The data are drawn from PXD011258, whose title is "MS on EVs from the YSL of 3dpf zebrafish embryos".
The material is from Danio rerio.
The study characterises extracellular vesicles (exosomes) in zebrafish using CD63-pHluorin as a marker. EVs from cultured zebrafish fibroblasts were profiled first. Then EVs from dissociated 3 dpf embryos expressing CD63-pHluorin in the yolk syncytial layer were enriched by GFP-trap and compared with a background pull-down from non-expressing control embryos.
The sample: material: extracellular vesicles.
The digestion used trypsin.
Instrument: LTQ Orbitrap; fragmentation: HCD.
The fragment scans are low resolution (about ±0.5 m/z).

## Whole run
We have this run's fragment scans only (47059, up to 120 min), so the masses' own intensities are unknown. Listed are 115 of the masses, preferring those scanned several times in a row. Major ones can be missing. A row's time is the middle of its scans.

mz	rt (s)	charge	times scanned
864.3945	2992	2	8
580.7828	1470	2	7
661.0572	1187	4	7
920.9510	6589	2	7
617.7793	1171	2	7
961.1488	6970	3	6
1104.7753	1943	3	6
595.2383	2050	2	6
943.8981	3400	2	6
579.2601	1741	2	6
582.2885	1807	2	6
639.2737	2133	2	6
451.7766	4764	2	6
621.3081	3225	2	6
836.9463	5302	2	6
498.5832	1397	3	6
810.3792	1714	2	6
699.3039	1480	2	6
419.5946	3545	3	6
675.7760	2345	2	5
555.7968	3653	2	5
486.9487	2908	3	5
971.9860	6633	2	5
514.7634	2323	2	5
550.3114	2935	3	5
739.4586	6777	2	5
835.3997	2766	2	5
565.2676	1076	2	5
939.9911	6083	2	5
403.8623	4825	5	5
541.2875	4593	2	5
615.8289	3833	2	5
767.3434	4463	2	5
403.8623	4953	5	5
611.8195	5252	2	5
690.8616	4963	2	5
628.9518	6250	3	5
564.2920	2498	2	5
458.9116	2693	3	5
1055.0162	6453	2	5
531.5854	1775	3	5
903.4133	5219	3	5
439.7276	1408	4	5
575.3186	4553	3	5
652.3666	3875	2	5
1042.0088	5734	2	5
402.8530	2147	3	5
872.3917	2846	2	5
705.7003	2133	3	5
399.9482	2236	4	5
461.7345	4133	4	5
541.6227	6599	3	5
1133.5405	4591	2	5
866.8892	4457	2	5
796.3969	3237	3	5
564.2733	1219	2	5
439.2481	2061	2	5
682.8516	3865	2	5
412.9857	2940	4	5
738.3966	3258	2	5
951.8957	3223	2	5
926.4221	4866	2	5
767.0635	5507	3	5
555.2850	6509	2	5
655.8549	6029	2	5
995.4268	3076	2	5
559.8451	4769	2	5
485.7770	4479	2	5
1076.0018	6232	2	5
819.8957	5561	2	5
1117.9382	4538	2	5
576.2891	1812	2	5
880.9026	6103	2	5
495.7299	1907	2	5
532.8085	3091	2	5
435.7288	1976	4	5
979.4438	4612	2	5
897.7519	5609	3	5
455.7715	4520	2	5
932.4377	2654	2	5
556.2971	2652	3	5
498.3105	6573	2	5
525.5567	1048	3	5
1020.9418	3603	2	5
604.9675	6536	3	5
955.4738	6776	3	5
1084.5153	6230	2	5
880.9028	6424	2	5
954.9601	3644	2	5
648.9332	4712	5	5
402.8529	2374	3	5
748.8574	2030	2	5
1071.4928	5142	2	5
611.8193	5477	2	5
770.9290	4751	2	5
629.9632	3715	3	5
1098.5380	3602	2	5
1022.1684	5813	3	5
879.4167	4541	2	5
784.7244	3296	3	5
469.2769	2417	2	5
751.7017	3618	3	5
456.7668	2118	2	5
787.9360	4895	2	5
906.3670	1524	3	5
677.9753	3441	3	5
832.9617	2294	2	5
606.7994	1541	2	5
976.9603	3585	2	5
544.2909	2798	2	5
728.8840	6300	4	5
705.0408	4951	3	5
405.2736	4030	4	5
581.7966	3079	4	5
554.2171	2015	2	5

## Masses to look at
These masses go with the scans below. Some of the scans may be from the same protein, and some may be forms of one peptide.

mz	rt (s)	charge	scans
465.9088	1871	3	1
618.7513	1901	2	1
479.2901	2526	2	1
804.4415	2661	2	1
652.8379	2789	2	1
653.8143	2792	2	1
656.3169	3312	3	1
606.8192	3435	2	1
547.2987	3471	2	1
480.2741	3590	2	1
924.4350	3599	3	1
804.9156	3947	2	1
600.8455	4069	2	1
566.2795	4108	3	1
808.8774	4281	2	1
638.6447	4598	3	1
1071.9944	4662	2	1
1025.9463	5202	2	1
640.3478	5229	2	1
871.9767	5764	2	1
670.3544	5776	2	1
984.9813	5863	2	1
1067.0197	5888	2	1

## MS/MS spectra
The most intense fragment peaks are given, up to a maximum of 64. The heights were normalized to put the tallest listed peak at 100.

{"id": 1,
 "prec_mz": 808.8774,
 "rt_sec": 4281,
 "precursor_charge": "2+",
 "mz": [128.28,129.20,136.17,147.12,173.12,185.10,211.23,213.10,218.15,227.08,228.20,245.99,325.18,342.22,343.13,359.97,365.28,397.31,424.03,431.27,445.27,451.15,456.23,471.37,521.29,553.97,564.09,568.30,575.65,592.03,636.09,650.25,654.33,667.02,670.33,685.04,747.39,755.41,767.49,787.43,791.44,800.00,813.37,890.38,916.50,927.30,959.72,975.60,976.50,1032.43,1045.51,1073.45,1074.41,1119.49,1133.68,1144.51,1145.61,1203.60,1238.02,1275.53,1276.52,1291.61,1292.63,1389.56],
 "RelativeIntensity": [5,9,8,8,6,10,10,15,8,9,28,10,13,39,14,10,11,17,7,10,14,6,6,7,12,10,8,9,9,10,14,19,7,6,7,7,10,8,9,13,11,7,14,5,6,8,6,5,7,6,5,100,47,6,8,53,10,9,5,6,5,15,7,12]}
Explained peaks: {"y1": 147.12, "y4": 521.29, "y5": 650.25, "y6": 813.37, "y7": 976.50, "y8": 1073.45, "y9": 1144.51, "y10": 1275.53, "y11": 1389.56, "b2": 228.20, "b3": 342.22, "b2-NH3": 211.23, "b3-NH3": 325.18, "b4-NH3": 456.23, "b7-NH3": 787.43, "a4": 445.27, "p-H2O++": 800.00, "Imm-Y": 136.17, "y8 isotope": 1074.41, "y9 isotope": 1145.61, "y10 isotope": 1276.52}
Leading candidate: LNNMAPYYETLC(+57.02)K (confidence 0.99)
Protein: 26S proteasome non-ATPase regulatory subunit 6 (psmd6, Q7ZWE5)

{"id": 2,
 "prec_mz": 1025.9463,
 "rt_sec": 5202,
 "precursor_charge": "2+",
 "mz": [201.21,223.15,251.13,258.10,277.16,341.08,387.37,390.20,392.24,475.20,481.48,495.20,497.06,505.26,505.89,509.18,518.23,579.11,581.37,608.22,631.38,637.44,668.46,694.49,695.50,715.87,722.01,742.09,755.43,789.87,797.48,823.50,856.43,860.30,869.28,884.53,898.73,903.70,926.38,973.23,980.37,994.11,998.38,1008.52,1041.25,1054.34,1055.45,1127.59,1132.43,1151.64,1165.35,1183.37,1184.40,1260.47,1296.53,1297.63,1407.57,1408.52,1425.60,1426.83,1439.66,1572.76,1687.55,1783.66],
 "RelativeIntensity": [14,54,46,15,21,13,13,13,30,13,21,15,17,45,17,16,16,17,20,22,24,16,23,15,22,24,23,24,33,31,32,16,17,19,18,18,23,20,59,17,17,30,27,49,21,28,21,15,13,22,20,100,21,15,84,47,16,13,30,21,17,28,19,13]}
Explained peaks: {"y3": 390.20, "y4": 505.26, "y5": 668.46, "y6": 797.48, "y7": 926.38, "y8": 1054.34, "y9": 1183.37, "y10": 1296.53, "y11": 1425.60, "y12": 1572.76, "y13": 1687.55, "b2": 251.13, "b6": 755.43, "y2-H2O": 258.10, "y11-H2O": 1407.57, "b5-H2O": 608.22, "a2": 223.15, "y8 isotope": 1055.45, "y9 isotope": 1184.40, "y10 isotope": 1297.63, "y11-H2O isotope": 1408.52}
Leading candidate: SYIDFEIEQEEYDNTR (confidence 0.99)
Protein: Crooked neck-like protein 1 (crnkl1, Q803R7)

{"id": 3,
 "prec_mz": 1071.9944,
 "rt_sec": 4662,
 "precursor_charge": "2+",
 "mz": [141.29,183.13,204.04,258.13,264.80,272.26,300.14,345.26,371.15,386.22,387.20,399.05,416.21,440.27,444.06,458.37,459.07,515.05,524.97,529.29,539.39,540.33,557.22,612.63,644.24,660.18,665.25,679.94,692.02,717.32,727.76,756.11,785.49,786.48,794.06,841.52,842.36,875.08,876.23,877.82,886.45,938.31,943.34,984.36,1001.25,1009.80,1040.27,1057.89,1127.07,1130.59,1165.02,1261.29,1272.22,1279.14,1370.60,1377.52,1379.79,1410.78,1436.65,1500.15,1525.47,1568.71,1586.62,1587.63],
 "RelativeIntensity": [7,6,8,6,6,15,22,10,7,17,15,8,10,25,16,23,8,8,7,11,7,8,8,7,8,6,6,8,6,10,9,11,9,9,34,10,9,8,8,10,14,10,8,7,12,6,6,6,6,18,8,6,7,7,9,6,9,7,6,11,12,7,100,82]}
Explained peaks: {"y3": 386.22, "y4": 515.05, "y5": 644.24, "y7": 886.45, "y8": 1001.25, "y9": 1130.59, "y13": 1586.62, "y13++": 794.06, "b2": 300.14, "b4": 458.37, "b5": 557.22, "y8-NH3": 984.36, "y11-H2O": 1370.60, "y13-H2O": 1568.71, "b4-H2O": 440.27, "b5-H2O": 539.39, "b5-NH3": 540.33, "a2": 272.26, "a5": 529.29, "y13 isotope": 1587.63}
Leading candidate: IWSAVPTEEEDEIEEPNR (confidence 0.99)
Protein: Ribosome biogenesis protein wdr12 (wdr12, Q6NX08)

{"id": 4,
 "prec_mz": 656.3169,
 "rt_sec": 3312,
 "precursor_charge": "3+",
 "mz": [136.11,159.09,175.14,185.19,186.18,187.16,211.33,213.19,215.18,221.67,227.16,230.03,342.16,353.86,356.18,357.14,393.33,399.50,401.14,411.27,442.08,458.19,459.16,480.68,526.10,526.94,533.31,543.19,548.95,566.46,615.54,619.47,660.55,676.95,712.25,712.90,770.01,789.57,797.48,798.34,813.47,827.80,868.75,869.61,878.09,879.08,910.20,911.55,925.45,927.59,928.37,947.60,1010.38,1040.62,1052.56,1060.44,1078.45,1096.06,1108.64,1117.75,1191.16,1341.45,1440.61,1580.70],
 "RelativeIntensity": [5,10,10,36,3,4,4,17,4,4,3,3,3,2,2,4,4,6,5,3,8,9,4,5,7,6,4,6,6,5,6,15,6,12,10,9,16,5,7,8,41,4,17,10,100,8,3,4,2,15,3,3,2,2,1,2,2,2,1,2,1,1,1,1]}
Explained peaks: {"y1": 175.14, "y4": 566.46, "y10++": 619.47, "y11++": 676.95, "y13++": 770.01, "y14++": 813.47, "y15++": 878.09, "y16++": 927.59, "b2": 213.19, "b3": 342.16, "y15-H2O++": 868.75, "b4-H2O": 411.27, "a2": 185.19, "y12++ or b7-H2O": 712.25, "Imm-Y": 136.11}
Leading candidate: LVESDADADTVREVYER (confidence 0.99)
Protein: Crooked neck-like protein 1 (crnkl1, Q803R7)

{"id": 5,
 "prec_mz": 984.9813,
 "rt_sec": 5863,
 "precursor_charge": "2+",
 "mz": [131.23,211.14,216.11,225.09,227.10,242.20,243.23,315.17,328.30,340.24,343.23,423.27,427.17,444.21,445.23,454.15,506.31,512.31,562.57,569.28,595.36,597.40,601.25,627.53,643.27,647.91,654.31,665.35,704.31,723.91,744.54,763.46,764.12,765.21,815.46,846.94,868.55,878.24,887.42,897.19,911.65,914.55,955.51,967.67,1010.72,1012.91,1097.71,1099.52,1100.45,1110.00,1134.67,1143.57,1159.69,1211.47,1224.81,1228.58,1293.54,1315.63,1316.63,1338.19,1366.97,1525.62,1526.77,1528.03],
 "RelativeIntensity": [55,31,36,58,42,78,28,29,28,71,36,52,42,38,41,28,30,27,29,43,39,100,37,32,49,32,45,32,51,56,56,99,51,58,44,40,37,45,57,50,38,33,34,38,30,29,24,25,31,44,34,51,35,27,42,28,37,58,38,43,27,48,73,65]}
Explained peaks: {"y5": 597.40, "y6": 744.54, "y7": 815.46, "y10": 1099.52, "y11": 1228.58, "y12": 1315.63, "y14": 1525.62, "y14++": 763.46, "b2": 242.20, "b4": 444.21, "b6": 654.31, "y11-NH3": 1211.47, "b2-NH3": 225.09, "b4-NH3": 427.17, "y12 isotope": 1316.63}
Leading candidate: LQSDPLSENVAAFSFESK (confidence 0.90)
Protein: WD repeat-containing protein 75 (wdr75, Q7ZVR1)

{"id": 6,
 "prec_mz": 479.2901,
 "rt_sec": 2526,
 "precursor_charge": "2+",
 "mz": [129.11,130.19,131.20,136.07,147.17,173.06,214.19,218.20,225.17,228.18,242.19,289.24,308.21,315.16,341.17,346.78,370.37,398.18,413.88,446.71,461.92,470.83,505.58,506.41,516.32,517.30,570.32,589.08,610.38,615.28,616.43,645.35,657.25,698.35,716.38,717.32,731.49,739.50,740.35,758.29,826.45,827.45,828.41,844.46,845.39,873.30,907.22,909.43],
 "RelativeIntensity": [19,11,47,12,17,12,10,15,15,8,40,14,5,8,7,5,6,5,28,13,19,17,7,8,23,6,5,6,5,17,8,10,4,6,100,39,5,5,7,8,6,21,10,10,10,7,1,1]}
Explained peaks: {"y1": 147.17, "y2": 218.20, "y3": 289.24, "y5": 516.32, "y6": 615.28, "y6++": 308.21, "y7": 716.38, "y8": 844.46, "b2": 242.19, "b7": 740.35, "y1-H2O": 129.11, "y7-H2O": 698.35, "y8-H2O": 826.45, "y8-NH3": 827.45, "y8-H2O++": 413.88, "b2-NH3": 225.17, "a2": 214.19, "a3": 315.16, "y5 isotope": 517.30, "y6 isotope": 616.43, "y7 isotope": 717.32, "y8-NH3 isotope": 828.41}
Leading candidate: LQTVNLAAK (confidence 0.99)
Protein: AP-3 complex subunit beta-1 isoform X1 (ap3b1a, A0AC58ICB1)

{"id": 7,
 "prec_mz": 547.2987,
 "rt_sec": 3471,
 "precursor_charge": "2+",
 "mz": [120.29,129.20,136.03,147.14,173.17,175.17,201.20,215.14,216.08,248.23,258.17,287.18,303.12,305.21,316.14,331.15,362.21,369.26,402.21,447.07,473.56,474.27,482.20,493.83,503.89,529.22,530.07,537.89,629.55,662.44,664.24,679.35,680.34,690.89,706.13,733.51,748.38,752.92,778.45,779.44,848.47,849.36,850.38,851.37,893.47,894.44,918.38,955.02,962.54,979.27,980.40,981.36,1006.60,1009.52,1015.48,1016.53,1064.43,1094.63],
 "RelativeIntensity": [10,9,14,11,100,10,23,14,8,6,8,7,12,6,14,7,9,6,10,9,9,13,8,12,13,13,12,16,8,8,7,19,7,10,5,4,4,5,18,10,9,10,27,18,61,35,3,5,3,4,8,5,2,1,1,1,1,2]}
Explained peaks: {"y1": 147.14, "y3": 303.12, "y4": 402.21, "y6": 679.35, "y7": 778.45, "y8": 893.47, "y9": 1006.60, "y9++": 503.89, "b2": 201.20, "b3": 316.14, "b5": 529.22, "b8": 848.47, "y6-NH3": 662.44, "a2": 173.17, "a6": 664.24, "Imm-Y": 136.03, "y6 isotope": 680.34, "y7 isotope": 779.44, "y8 isotope": 894.44}
Leading candidate: SIDVNYVGVK (confidence 0.99)
Protein: Transmembrane protein 106B (tmem106b, Q1LWC2)

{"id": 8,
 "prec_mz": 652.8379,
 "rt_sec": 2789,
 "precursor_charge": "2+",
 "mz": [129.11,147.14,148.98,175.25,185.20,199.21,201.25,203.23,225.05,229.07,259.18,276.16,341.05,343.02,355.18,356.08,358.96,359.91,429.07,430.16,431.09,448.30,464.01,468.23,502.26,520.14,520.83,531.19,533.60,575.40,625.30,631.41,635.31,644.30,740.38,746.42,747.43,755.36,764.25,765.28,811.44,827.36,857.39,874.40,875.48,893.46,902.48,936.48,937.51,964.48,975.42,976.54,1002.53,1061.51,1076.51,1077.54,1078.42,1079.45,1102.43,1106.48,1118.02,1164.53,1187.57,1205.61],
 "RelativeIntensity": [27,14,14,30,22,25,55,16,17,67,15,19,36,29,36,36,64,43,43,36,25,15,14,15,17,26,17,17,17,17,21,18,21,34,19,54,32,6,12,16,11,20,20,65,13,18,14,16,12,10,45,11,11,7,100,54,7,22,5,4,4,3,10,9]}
Explained peaks: {"y1": 175.25, "y2": 276.16, "y4": 502.26, "y5": 631.41, "y6": 746.42, "y7": 874.40, "y8": 975.42, "y9": 1076.51, "y10": 1205.61, "b2": 229.07, "y2-NH3": 259.18, "y7-NH3": 857.39, "y10-H2O": 1187.57, "a2": 201.25, "a10": 1102.43, "y6 isotope": 747.43, "y7 isotope": 875.48, "y8 isotope": 976.54, "y9 isotope": 1077.54}
Leading candidate: VETTQDELLTR (confidence 0.99)
Protein: Caveolae-associated protein 4a (cavin4a, A1L260)

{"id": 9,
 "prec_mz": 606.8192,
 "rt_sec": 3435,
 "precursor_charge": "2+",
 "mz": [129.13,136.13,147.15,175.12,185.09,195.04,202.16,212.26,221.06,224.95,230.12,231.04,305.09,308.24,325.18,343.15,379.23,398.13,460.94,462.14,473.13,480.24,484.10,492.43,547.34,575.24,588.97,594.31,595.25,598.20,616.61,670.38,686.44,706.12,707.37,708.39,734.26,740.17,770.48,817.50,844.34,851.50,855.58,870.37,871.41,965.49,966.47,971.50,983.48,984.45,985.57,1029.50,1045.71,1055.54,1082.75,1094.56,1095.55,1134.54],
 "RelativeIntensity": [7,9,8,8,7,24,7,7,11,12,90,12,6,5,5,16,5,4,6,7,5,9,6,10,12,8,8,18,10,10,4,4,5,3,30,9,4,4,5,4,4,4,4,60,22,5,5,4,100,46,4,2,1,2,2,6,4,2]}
Explained peaks: {"y1": 147.15, "y3": 379.23, "y4": 480.24, "y5": 594.31, "y6": 707.37, "y7": 870.37, "y8": 983.48, "y8++": 492.43, "b2": 230.12, "b3": 343.15, "y1-H2O": 129.13, "y4-H2O": 462.14, "y8-H2O": 965.49, "y9-NH3": 1094.56, "y9-H2O++": 547.34, "b3-H2O": 325.18, "b7-NH3": 817.50, "a2": 202.16, "Imm-Y": 136.13, "y5 isotope": 595.25, "y6 isotope": 708.39, "y7 isotope": 871.41, "y8 isotope": 984.45, "y9-NH3 isotope": 1095.55}
Leading candidate: TQLYINTTMK (confidence 0.99)
Protein: Reticulon (rtn1a, Q6PBQ4)

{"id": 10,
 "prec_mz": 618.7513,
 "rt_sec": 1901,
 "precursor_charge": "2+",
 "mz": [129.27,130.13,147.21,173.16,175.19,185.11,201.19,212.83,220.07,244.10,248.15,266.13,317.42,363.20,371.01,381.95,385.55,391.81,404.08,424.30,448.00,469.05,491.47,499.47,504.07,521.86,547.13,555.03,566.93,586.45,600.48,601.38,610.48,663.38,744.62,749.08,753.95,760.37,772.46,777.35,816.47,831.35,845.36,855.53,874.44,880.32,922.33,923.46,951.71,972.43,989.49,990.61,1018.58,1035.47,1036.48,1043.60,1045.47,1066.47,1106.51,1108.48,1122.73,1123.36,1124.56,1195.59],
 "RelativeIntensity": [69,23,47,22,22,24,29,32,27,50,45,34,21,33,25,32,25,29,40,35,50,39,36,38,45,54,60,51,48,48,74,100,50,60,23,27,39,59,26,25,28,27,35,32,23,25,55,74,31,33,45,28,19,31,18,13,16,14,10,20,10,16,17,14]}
Explained peaks: {"y1": 147.21, "y5": 663.38, "y7": 874.44, "y8": 989.49, "b2": 248.15, "a2": 220.07, "b3 or y3": 363.20, "y6 or b6": 760.37, "y8 isotope": 990.61}
Leading candidate: SC(+57.02)DNPWNTDK (confidence 0.99)
Protein: a variant or close relative of Transporter (slc6a1a, F1QUY7)

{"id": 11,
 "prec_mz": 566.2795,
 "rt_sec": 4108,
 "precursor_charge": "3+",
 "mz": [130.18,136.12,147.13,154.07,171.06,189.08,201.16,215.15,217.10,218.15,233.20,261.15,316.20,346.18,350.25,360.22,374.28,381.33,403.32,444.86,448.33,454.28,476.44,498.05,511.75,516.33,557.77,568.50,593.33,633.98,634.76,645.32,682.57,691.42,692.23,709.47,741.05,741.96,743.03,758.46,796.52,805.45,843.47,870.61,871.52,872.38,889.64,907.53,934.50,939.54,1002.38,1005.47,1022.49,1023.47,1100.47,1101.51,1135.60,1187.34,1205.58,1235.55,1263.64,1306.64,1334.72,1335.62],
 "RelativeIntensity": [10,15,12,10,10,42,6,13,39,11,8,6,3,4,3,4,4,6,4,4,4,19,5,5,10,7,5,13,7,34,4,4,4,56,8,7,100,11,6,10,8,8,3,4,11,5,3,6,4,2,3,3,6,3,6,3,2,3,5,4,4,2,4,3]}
Explained peaks: {"y1": 147.13, "y3": 381.33, "y7": 907.53, "y7++": 454.28, "y8": 1022.49, "y8++": 511.75, "y9": 1135.60, "y9++": 568.50, "y10++": 633.98, "y11++": 691.42, "y12++": 741.05, "y13++": 805.45, "b2": 217.10, "b3": 316.20, "y1-NH3": 130.18, "y2-NH3": 201.16, "a2": 189.08, "Imm-Y": 136.12, "y8 isotope": 1023.47}
Leading candidate: SEVDMLDIRQEYAK (confidence 0.99)
Protein: Annexin (anxa11a, B8A4V2)

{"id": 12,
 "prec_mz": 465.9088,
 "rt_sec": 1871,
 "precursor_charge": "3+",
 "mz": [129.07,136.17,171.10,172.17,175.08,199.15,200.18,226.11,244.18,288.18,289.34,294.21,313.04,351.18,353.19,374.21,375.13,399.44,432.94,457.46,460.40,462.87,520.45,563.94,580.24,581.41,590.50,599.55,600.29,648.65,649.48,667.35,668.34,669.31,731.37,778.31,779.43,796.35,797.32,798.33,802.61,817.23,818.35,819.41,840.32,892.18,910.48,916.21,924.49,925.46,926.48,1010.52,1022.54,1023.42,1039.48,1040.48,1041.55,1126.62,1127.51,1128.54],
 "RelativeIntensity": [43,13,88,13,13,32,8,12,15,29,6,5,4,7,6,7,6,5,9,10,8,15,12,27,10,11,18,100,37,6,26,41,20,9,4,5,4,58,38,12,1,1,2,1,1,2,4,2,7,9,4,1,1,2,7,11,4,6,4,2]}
Explained peaks: {"y1": 175.08, "y2": 288.18, "y4": 580.24, "y5": 667.35, "y6": 796.35, "y7": 924.49, "y7++": 462.87, "y8": 1039.48, "y8++": 520.45, "y9": 1126.62, "y9++": 563.94, "y10++": 599.55, "y11++": 648.65, "y11+++": 432.94, "b2": 199.15, "b6": 600.29, "y6-H2O": 778.31, "y10-H2O++": 590.50, "a2": 171.10, "Imm-Y": 136.17, "y5 isotope": 668.34, "y6 isotope": 797.32, "y9 isotope": 1127.51}
Leading candidate: VVASDKESYELR (confidence 0.99)
Protein: Large ribosomal subunit protein eL22 (rpl22l1, Q0VFW0)

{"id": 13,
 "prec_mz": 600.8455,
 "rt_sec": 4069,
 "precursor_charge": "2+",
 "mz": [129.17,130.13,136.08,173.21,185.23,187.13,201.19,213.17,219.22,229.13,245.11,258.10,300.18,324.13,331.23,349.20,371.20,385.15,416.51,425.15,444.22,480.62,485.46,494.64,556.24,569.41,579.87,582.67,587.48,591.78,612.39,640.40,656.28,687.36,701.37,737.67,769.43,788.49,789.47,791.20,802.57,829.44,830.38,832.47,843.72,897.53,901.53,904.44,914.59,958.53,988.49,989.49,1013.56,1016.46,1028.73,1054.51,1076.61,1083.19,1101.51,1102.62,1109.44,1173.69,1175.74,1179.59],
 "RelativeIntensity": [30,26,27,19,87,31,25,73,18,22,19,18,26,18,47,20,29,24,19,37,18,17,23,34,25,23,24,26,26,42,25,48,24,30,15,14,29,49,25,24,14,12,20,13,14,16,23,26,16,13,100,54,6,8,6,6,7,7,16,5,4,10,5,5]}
Explained peaks: {"y3": 331.23, "y4": 444.22, "y6": 687.36, "y7": 788.49, "y8": 901.53, "y9": 988.49, "y9++": 494.64, "y10": 1101.51, "b2": 213.17, "b3": 300.18, "b10": 1054.51, "y1-H2O": 129.17, "a2": 185.23, "p-H2O++": 591.78, "y7 isotope": 789.47, "y9 isotope": 989.49, "y10 isotope": 1102.62}
Leading candidate: VLSITQDLPSK (confidence 0.99)
Protein: Desmoglein-2.1 (dsg2.1, H2EQR6)

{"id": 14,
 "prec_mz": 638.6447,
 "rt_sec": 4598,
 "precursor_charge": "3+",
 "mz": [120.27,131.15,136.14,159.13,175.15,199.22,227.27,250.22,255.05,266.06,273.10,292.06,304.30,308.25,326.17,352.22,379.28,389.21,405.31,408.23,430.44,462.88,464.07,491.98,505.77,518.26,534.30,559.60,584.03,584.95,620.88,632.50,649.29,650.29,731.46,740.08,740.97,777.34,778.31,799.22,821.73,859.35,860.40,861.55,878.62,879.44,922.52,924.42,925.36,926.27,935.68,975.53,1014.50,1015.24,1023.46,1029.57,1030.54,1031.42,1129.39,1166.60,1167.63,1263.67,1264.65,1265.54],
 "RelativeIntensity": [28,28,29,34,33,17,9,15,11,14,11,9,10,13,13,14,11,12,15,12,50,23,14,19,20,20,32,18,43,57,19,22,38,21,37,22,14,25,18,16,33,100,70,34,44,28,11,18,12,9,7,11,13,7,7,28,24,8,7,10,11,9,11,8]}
Explained peaks: {"y1": 175.15, "y4": 534.30, "y5": 649.29, "y7": 859.35, "y7++": 430.44, "y9": 1029.57, "y10": 1166.60, "y10++": 584.03, "y11": 1263.67, "y11++": 632.50, "y13++": 740.08, "y14++": 821.73, "y15++": 878.62, "b2": 159.13, "b3": 273.10, "b3-H2O": 255.05, "b9-H2O": 924.42, "b9-H2O++": 462.88, "a2": 131.15, "a4": 408.23, "Imm-Y": 136.14, "y5 isotope": 650.29, "y7 isotope": 860.40, "b9-H2O isotope": 925.36}
Leading candidate: GTNYQSPHGIPIDMLDR (confidence 0.99)
Protein: RuvB-like 2 (ruvbl2, P83571)

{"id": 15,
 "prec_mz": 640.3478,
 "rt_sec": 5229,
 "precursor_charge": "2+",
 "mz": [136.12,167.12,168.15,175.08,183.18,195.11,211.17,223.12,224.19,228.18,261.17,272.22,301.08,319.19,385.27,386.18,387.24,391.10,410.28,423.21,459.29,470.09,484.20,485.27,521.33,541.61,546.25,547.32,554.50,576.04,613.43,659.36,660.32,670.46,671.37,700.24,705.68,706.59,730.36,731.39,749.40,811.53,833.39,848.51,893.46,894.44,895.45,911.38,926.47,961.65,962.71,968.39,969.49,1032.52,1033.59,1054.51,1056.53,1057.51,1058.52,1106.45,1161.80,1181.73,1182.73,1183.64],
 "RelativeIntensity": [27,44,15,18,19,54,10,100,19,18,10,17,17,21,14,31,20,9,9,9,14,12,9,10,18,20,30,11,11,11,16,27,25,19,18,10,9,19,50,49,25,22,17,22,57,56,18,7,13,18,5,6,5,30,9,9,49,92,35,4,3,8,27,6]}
Explained peaks: nothing assigned
Leading candidate: no reliable match

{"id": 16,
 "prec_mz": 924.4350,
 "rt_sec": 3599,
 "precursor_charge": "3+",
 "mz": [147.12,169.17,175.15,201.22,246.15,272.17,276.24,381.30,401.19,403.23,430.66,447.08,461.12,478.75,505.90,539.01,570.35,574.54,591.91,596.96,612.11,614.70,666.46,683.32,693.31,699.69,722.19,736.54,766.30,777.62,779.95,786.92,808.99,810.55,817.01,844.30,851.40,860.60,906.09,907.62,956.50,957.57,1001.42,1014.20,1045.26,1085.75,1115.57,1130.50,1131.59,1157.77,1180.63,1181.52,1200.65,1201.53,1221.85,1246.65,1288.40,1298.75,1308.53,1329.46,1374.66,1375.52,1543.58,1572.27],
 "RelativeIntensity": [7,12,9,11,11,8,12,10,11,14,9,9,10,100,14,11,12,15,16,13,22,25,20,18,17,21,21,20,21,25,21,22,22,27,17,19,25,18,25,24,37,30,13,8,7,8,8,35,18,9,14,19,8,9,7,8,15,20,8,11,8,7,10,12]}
Explained peaks: {"y1": 147.12, "y4": 447.08, "y9": 956.50, "y9++": 478.75, "y10": 1085.75, "y11": 1200.65, "y13": 1374.66, "y24++": 1308.53, "b9": 1001.42, "b10": 1130.50, "b12": 1298.75, "b13++": 699.69, "b15-H2O++": 777.62, "b16++ or a8": 844.30, "b10 isotope": 1131.59, "y13 isotope": 1375.52}
Leading candidate: GVLDDRTDEEPAVSSDEPPVSEAQTK (confidence 0.98)
Protein: Endoplasmic reticulum lectin (os9, Q08C06)

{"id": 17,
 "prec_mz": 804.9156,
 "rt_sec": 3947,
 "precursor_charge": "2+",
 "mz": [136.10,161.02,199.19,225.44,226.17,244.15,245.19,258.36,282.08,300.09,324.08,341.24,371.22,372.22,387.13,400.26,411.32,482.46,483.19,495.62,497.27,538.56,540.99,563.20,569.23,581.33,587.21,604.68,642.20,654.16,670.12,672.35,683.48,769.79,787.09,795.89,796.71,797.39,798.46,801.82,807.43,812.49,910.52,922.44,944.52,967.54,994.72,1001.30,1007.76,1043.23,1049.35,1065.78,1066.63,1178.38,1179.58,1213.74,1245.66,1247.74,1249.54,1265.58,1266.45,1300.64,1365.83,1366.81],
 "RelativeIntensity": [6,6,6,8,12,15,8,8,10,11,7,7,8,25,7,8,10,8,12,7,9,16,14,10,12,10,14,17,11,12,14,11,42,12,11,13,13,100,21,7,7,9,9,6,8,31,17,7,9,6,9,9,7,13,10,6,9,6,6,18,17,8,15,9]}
Explained peaks: {"y4": 372.22, "y8": 797.39, "y9": 910.52, "y10": 967.54, "y14": 1365.83, "y14++": 683.48, "b2": 244.15, "b3": 341.24, "b6": 642.20, "b8": 812.49, "y5-H2O": 482.46, "y5-NH3": 483.19, "b2-H2O": 226.17, "b3-NH3": 324.08, "b4-NH3": 411.32, "a4": 400.26, "p-H2O++": 795.89, "y8 isotope": 798.46, "y14 isotope": 1366.81}
Leading candidate: NEPSDVGLPSIQPGAK (confidence 0.90)
Protein: Glucose-6-phosphate exchanger SLC37A4b isoform X1 (slc37a4b, A0AC58GJG8)

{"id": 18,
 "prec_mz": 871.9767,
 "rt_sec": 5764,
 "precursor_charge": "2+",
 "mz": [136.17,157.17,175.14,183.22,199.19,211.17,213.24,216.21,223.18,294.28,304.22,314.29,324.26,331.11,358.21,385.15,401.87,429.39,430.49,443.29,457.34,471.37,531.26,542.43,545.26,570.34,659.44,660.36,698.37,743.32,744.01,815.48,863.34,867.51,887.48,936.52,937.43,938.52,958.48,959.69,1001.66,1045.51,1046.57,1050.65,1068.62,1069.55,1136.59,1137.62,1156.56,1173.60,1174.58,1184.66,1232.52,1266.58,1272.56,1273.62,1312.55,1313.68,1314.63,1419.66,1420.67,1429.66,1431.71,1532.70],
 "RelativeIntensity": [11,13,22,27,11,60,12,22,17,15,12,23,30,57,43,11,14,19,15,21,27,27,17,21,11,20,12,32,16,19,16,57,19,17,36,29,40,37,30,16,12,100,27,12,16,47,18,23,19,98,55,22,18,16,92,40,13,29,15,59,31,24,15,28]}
Explained peaks: {"y1": 175.14, "y2": 304.22, "y4": 531.26, "y5": 660.36, "y7": 887.48, "y8": 958.48, "y9": 1045.51, "y10": 1173.60, "y11": 1272.56, "y12": 1419.66, "y13": 1532.70, "y14++": 815.48, "b2": 211.17, "b3": 324.26, "b4": 471.37, "b5": 570.34, "b6": 698.37, "y1-H2O": 157.17, "y10-NH3": 1156.56, "a2": 183.22, "a4": 443.29, "a5": 542.43, "a11": 1184.66, "y9 isotope": 1046.57, "y10 isotope": 1174.58, "y11 isotope": 1273.62, "y12 isotope": 1420.67}
Leading candidate: LPLFVQSANLEVQER (confidence 0.99)
Protein: AP-3 complex subunit delta-1 (ap3d1, A0A8M3AM99)

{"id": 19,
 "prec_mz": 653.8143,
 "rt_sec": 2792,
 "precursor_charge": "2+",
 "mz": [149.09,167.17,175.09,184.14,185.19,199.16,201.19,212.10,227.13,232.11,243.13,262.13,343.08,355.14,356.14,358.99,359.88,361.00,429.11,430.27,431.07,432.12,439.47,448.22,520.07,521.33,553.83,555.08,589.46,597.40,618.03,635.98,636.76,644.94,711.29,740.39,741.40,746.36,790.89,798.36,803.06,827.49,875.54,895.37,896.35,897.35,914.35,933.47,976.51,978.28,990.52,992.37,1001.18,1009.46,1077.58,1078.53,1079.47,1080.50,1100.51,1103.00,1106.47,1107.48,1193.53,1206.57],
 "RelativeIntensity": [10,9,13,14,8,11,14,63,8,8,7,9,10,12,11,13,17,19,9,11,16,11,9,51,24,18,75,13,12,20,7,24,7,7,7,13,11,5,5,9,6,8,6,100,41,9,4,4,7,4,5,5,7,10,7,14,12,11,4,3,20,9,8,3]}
Explained peaks: {"y1": 175.09, "y2": 232.11, "y6": 711.29, "y7": 798.36, "y8": 895.37, "y8++": 448.22, "y9": 1009.46, "y10": 1106.47, "y10++": 553.83, "y11": 1193.53, "y11++": 597.40, "b2": 201.19, "y9-NH3": 992.37, "p-H2O++": 644.94, "y8 isotope": 896.35, "y10 isotope": 1107.48}
Leading candidate: ISPNPSC(+57.02)TAFGR (confidence 0.99)
Protein: WD repeat-containing protein 75 (wdr75, Q7ZVR1)

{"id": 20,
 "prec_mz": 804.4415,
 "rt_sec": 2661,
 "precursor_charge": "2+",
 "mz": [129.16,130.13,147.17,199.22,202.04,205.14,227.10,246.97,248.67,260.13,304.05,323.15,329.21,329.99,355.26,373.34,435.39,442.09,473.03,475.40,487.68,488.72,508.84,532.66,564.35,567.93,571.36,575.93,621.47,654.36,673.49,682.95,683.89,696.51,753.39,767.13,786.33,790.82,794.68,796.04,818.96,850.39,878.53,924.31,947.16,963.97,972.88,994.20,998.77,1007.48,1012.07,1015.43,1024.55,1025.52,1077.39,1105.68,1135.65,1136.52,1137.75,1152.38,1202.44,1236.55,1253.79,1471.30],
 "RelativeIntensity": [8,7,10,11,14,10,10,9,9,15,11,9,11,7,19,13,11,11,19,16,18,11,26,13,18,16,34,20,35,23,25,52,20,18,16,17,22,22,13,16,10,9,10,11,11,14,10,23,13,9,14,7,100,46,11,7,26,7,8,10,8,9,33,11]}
Explained peaks: {"y1": 147.17, "y2": 260.13, "y3": 373.34, "y9": 1024.55, "y10": 1152.38, "y11": 1253.79, "b2": 227.10, "b3": 355.26, "y1-H2O": 129.16, "y9-NH3": 1007.48, "y10-NH3": 1135.65, "y11-NH3": 1236.55, "b8-H2O": 878.53, "b9-H2O": 1015.43, "a2": 199.22, "y9 isotope": 1025.52, "y10-NH3 isotope": 1136.52}
Leading candidate: LLQTQPSQHSDIIK (confidence 0.99)
Protein: AP-3 complex subunit beta-1 isoform X1 (ap3b1a, A0AC58ICB1)

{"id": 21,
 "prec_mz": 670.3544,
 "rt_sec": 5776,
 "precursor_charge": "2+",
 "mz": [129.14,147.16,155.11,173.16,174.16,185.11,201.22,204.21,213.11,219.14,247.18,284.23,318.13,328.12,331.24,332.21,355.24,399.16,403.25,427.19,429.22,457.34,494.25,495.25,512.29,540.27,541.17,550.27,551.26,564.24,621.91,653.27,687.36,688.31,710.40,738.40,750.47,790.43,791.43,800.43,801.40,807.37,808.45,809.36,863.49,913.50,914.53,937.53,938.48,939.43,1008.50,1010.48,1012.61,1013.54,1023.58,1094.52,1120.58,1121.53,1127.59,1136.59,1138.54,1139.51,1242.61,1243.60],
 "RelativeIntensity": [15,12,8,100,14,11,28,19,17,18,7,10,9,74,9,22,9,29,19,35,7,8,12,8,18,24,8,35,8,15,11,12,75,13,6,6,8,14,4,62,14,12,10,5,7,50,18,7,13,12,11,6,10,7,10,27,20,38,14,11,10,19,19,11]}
Explained peaks: {"y1": 147.16, "y5": 687.36, "y6": 800.43, "y8": 1012.61, "b3": 328.12, "b6": 653.27, "y1-H2O": 129.14, "b8-H2O": 913.50, "y4 or b5": 540.27, "y5 isotope": 688.31, "y6 isotope": 801.40, "b8-H2O isotope": 914.53, "y8 isotope": 1013.54}
Leading candidate: VDLLVLFMM(+15.99)DK (confidence 0.45); else VDLLVLFM(+15.99)MDK (confidence 0.30); else VDLVLLFM(+15.99)MDK (confidence 0.15); else VLDLVLFM(+15.99)MDK (confidence 0.05)
Protein: DEP domain-containing protein 7 (depdc7, Q1JQ19), if the peptide is right

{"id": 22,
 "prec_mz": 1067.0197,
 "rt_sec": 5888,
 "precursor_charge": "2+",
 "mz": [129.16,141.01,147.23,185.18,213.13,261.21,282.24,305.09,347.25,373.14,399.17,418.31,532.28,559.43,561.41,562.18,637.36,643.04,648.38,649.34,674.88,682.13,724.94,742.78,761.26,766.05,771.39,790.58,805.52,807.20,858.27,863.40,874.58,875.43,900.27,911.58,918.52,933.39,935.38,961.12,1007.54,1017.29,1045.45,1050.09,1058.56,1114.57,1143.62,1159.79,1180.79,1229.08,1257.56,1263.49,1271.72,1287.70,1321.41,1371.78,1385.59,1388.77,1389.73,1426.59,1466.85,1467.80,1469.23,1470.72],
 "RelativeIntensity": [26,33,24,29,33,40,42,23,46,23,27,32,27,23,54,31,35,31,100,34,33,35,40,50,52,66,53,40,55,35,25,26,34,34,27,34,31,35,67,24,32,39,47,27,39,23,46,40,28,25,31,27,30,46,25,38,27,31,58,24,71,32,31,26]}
Explained peaks: {"y1": 147.23, "y2": 261.21, "y6": 561.41, "y7": 648.38, "y9": 874.58, "y13": 1287.70, "y14": 1388.77, "y18++": 961.12, "b2": 213.13, "b3": 373.14, "b5": 559.43, "y1-H2O": 129.16, "a2": 185.18, "y7 isotope": 649.34}
Leading candidate: VLC(+57.02)ADWTENGLILSGGADNK (confidence 0.99)
Protein: Ribosome biogenesis protein wdr12 (wdr12, Q6NX08)

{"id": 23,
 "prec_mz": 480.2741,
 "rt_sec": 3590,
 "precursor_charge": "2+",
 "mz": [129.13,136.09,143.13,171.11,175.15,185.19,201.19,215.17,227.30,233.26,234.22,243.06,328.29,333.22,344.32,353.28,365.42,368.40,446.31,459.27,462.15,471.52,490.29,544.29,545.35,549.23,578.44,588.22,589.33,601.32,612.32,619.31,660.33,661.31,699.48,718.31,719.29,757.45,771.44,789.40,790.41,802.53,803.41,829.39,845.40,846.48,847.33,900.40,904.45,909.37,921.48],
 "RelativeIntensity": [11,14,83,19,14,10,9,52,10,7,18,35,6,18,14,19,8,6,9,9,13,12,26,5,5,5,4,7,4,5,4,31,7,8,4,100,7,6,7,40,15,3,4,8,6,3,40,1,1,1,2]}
Explained peaks: {"y2": 234.22, "y3": 333.22, "y4": 446.31, "y6": 660.33, "y7": 789.40, "b2": 171.11, "y1-H2O": 129.13, "y7-H2O": 771.44, "a2": 143.13, "p-H2O++": 471.52, "y7 isotope": 790.41}
Leading candidate: GIEDVIVSK (confidence 0.95)
Protein: Crooked neck-like protein 1 (crnkl1, Q803R7)

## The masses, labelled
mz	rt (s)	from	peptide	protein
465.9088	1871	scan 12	VVASDKESYELR	rpl22l1
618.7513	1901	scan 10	SC(+57.02)DNPWNTDK	a variant or close relative of slc6a1a
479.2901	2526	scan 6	LQTVNLAAK	ap3b1a
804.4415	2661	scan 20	LLQTQPSQHSDIIK	ap3b1a
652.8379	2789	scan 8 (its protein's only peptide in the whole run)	VETTQDELLTR	cavin4a (rests on one peptide)
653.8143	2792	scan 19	ISPNPSC(+57.02)TAFGR	wdr75
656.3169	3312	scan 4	LVESDADADTVREVYER	crnkl1
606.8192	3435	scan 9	TQLYINTTMK	rtn1a
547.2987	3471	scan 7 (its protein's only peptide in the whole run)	SIDVNYVGVK	tmem106b (rests on one peptide)
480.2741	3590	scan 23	GIEDVIVSK	crnkl1
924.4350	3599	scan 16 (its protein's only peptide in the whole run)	GVLDDRTDEEPAVSSDEPPVSEAQTK	os9 (rests on one peptide)
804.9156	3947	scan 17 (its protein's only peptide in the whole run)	NEPSDVGLPSIQPGAK	slc37a4b (rests on one peptide)
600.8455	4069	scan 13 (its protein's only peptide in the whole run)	VLSITQDLPSK	dsg2.1 (rests on one peptide)
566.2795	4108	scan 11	SEVDMLDIRQEYAK	anxa11a
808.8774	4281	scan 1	LNNMAPYYETLC(+57.02)K	psmd6
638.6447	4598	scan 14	GTNYQSPHGIPIDMLDR	ruvbl2
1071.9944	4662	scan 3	IWSAVPTEEEDEIEEPNR	wdr12
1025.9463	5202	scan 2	SYIDFEIEQEEYDNTR	crnkl1
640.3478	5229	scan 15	unlabelled	-
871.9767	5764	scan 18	LPLFVQSANLEVQER	ap3d1
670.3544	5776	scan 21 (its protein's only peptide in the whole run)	VDLLVLFMM(+15.99)DK (only a guess)	depdc7, if the peptide is right (rests on one peptide)
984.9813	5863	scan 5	LQSDPLSENVAAFSFESK	wdr75
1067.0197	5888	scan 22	VLC(+57.02)ADWTENGLILSGGADNK	wdr12

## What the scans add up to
- Scans 2, 4 and 23: 3 peptides of Crooked neck-like protein 1 (crnkl1, Q803R7). These scans cover residues 305-313, 338-354 and 519-534 of its 753 residues.
- Scans 3 and 22: 2 peptides of Ribosome biogenesis protein wdr12 (wdr12, Q6NX08). These scans cover residues 215-232 and 388-407 of its 422 residues.
- Scans 5 and 19: 2 peptides of WD repeat-containing protein 75 (wdr75, Q7ZVR1). These scans cover residues 157-168 and 584-601 of its 832 residues.
- Scans 6 and 20: 2 peptides of AP-3 complex subunit beta-1 isoform X1 (ap3b1a, A0AC58ICB1). These scans cover residues 479-492 and 545-553 of its 1116 residues.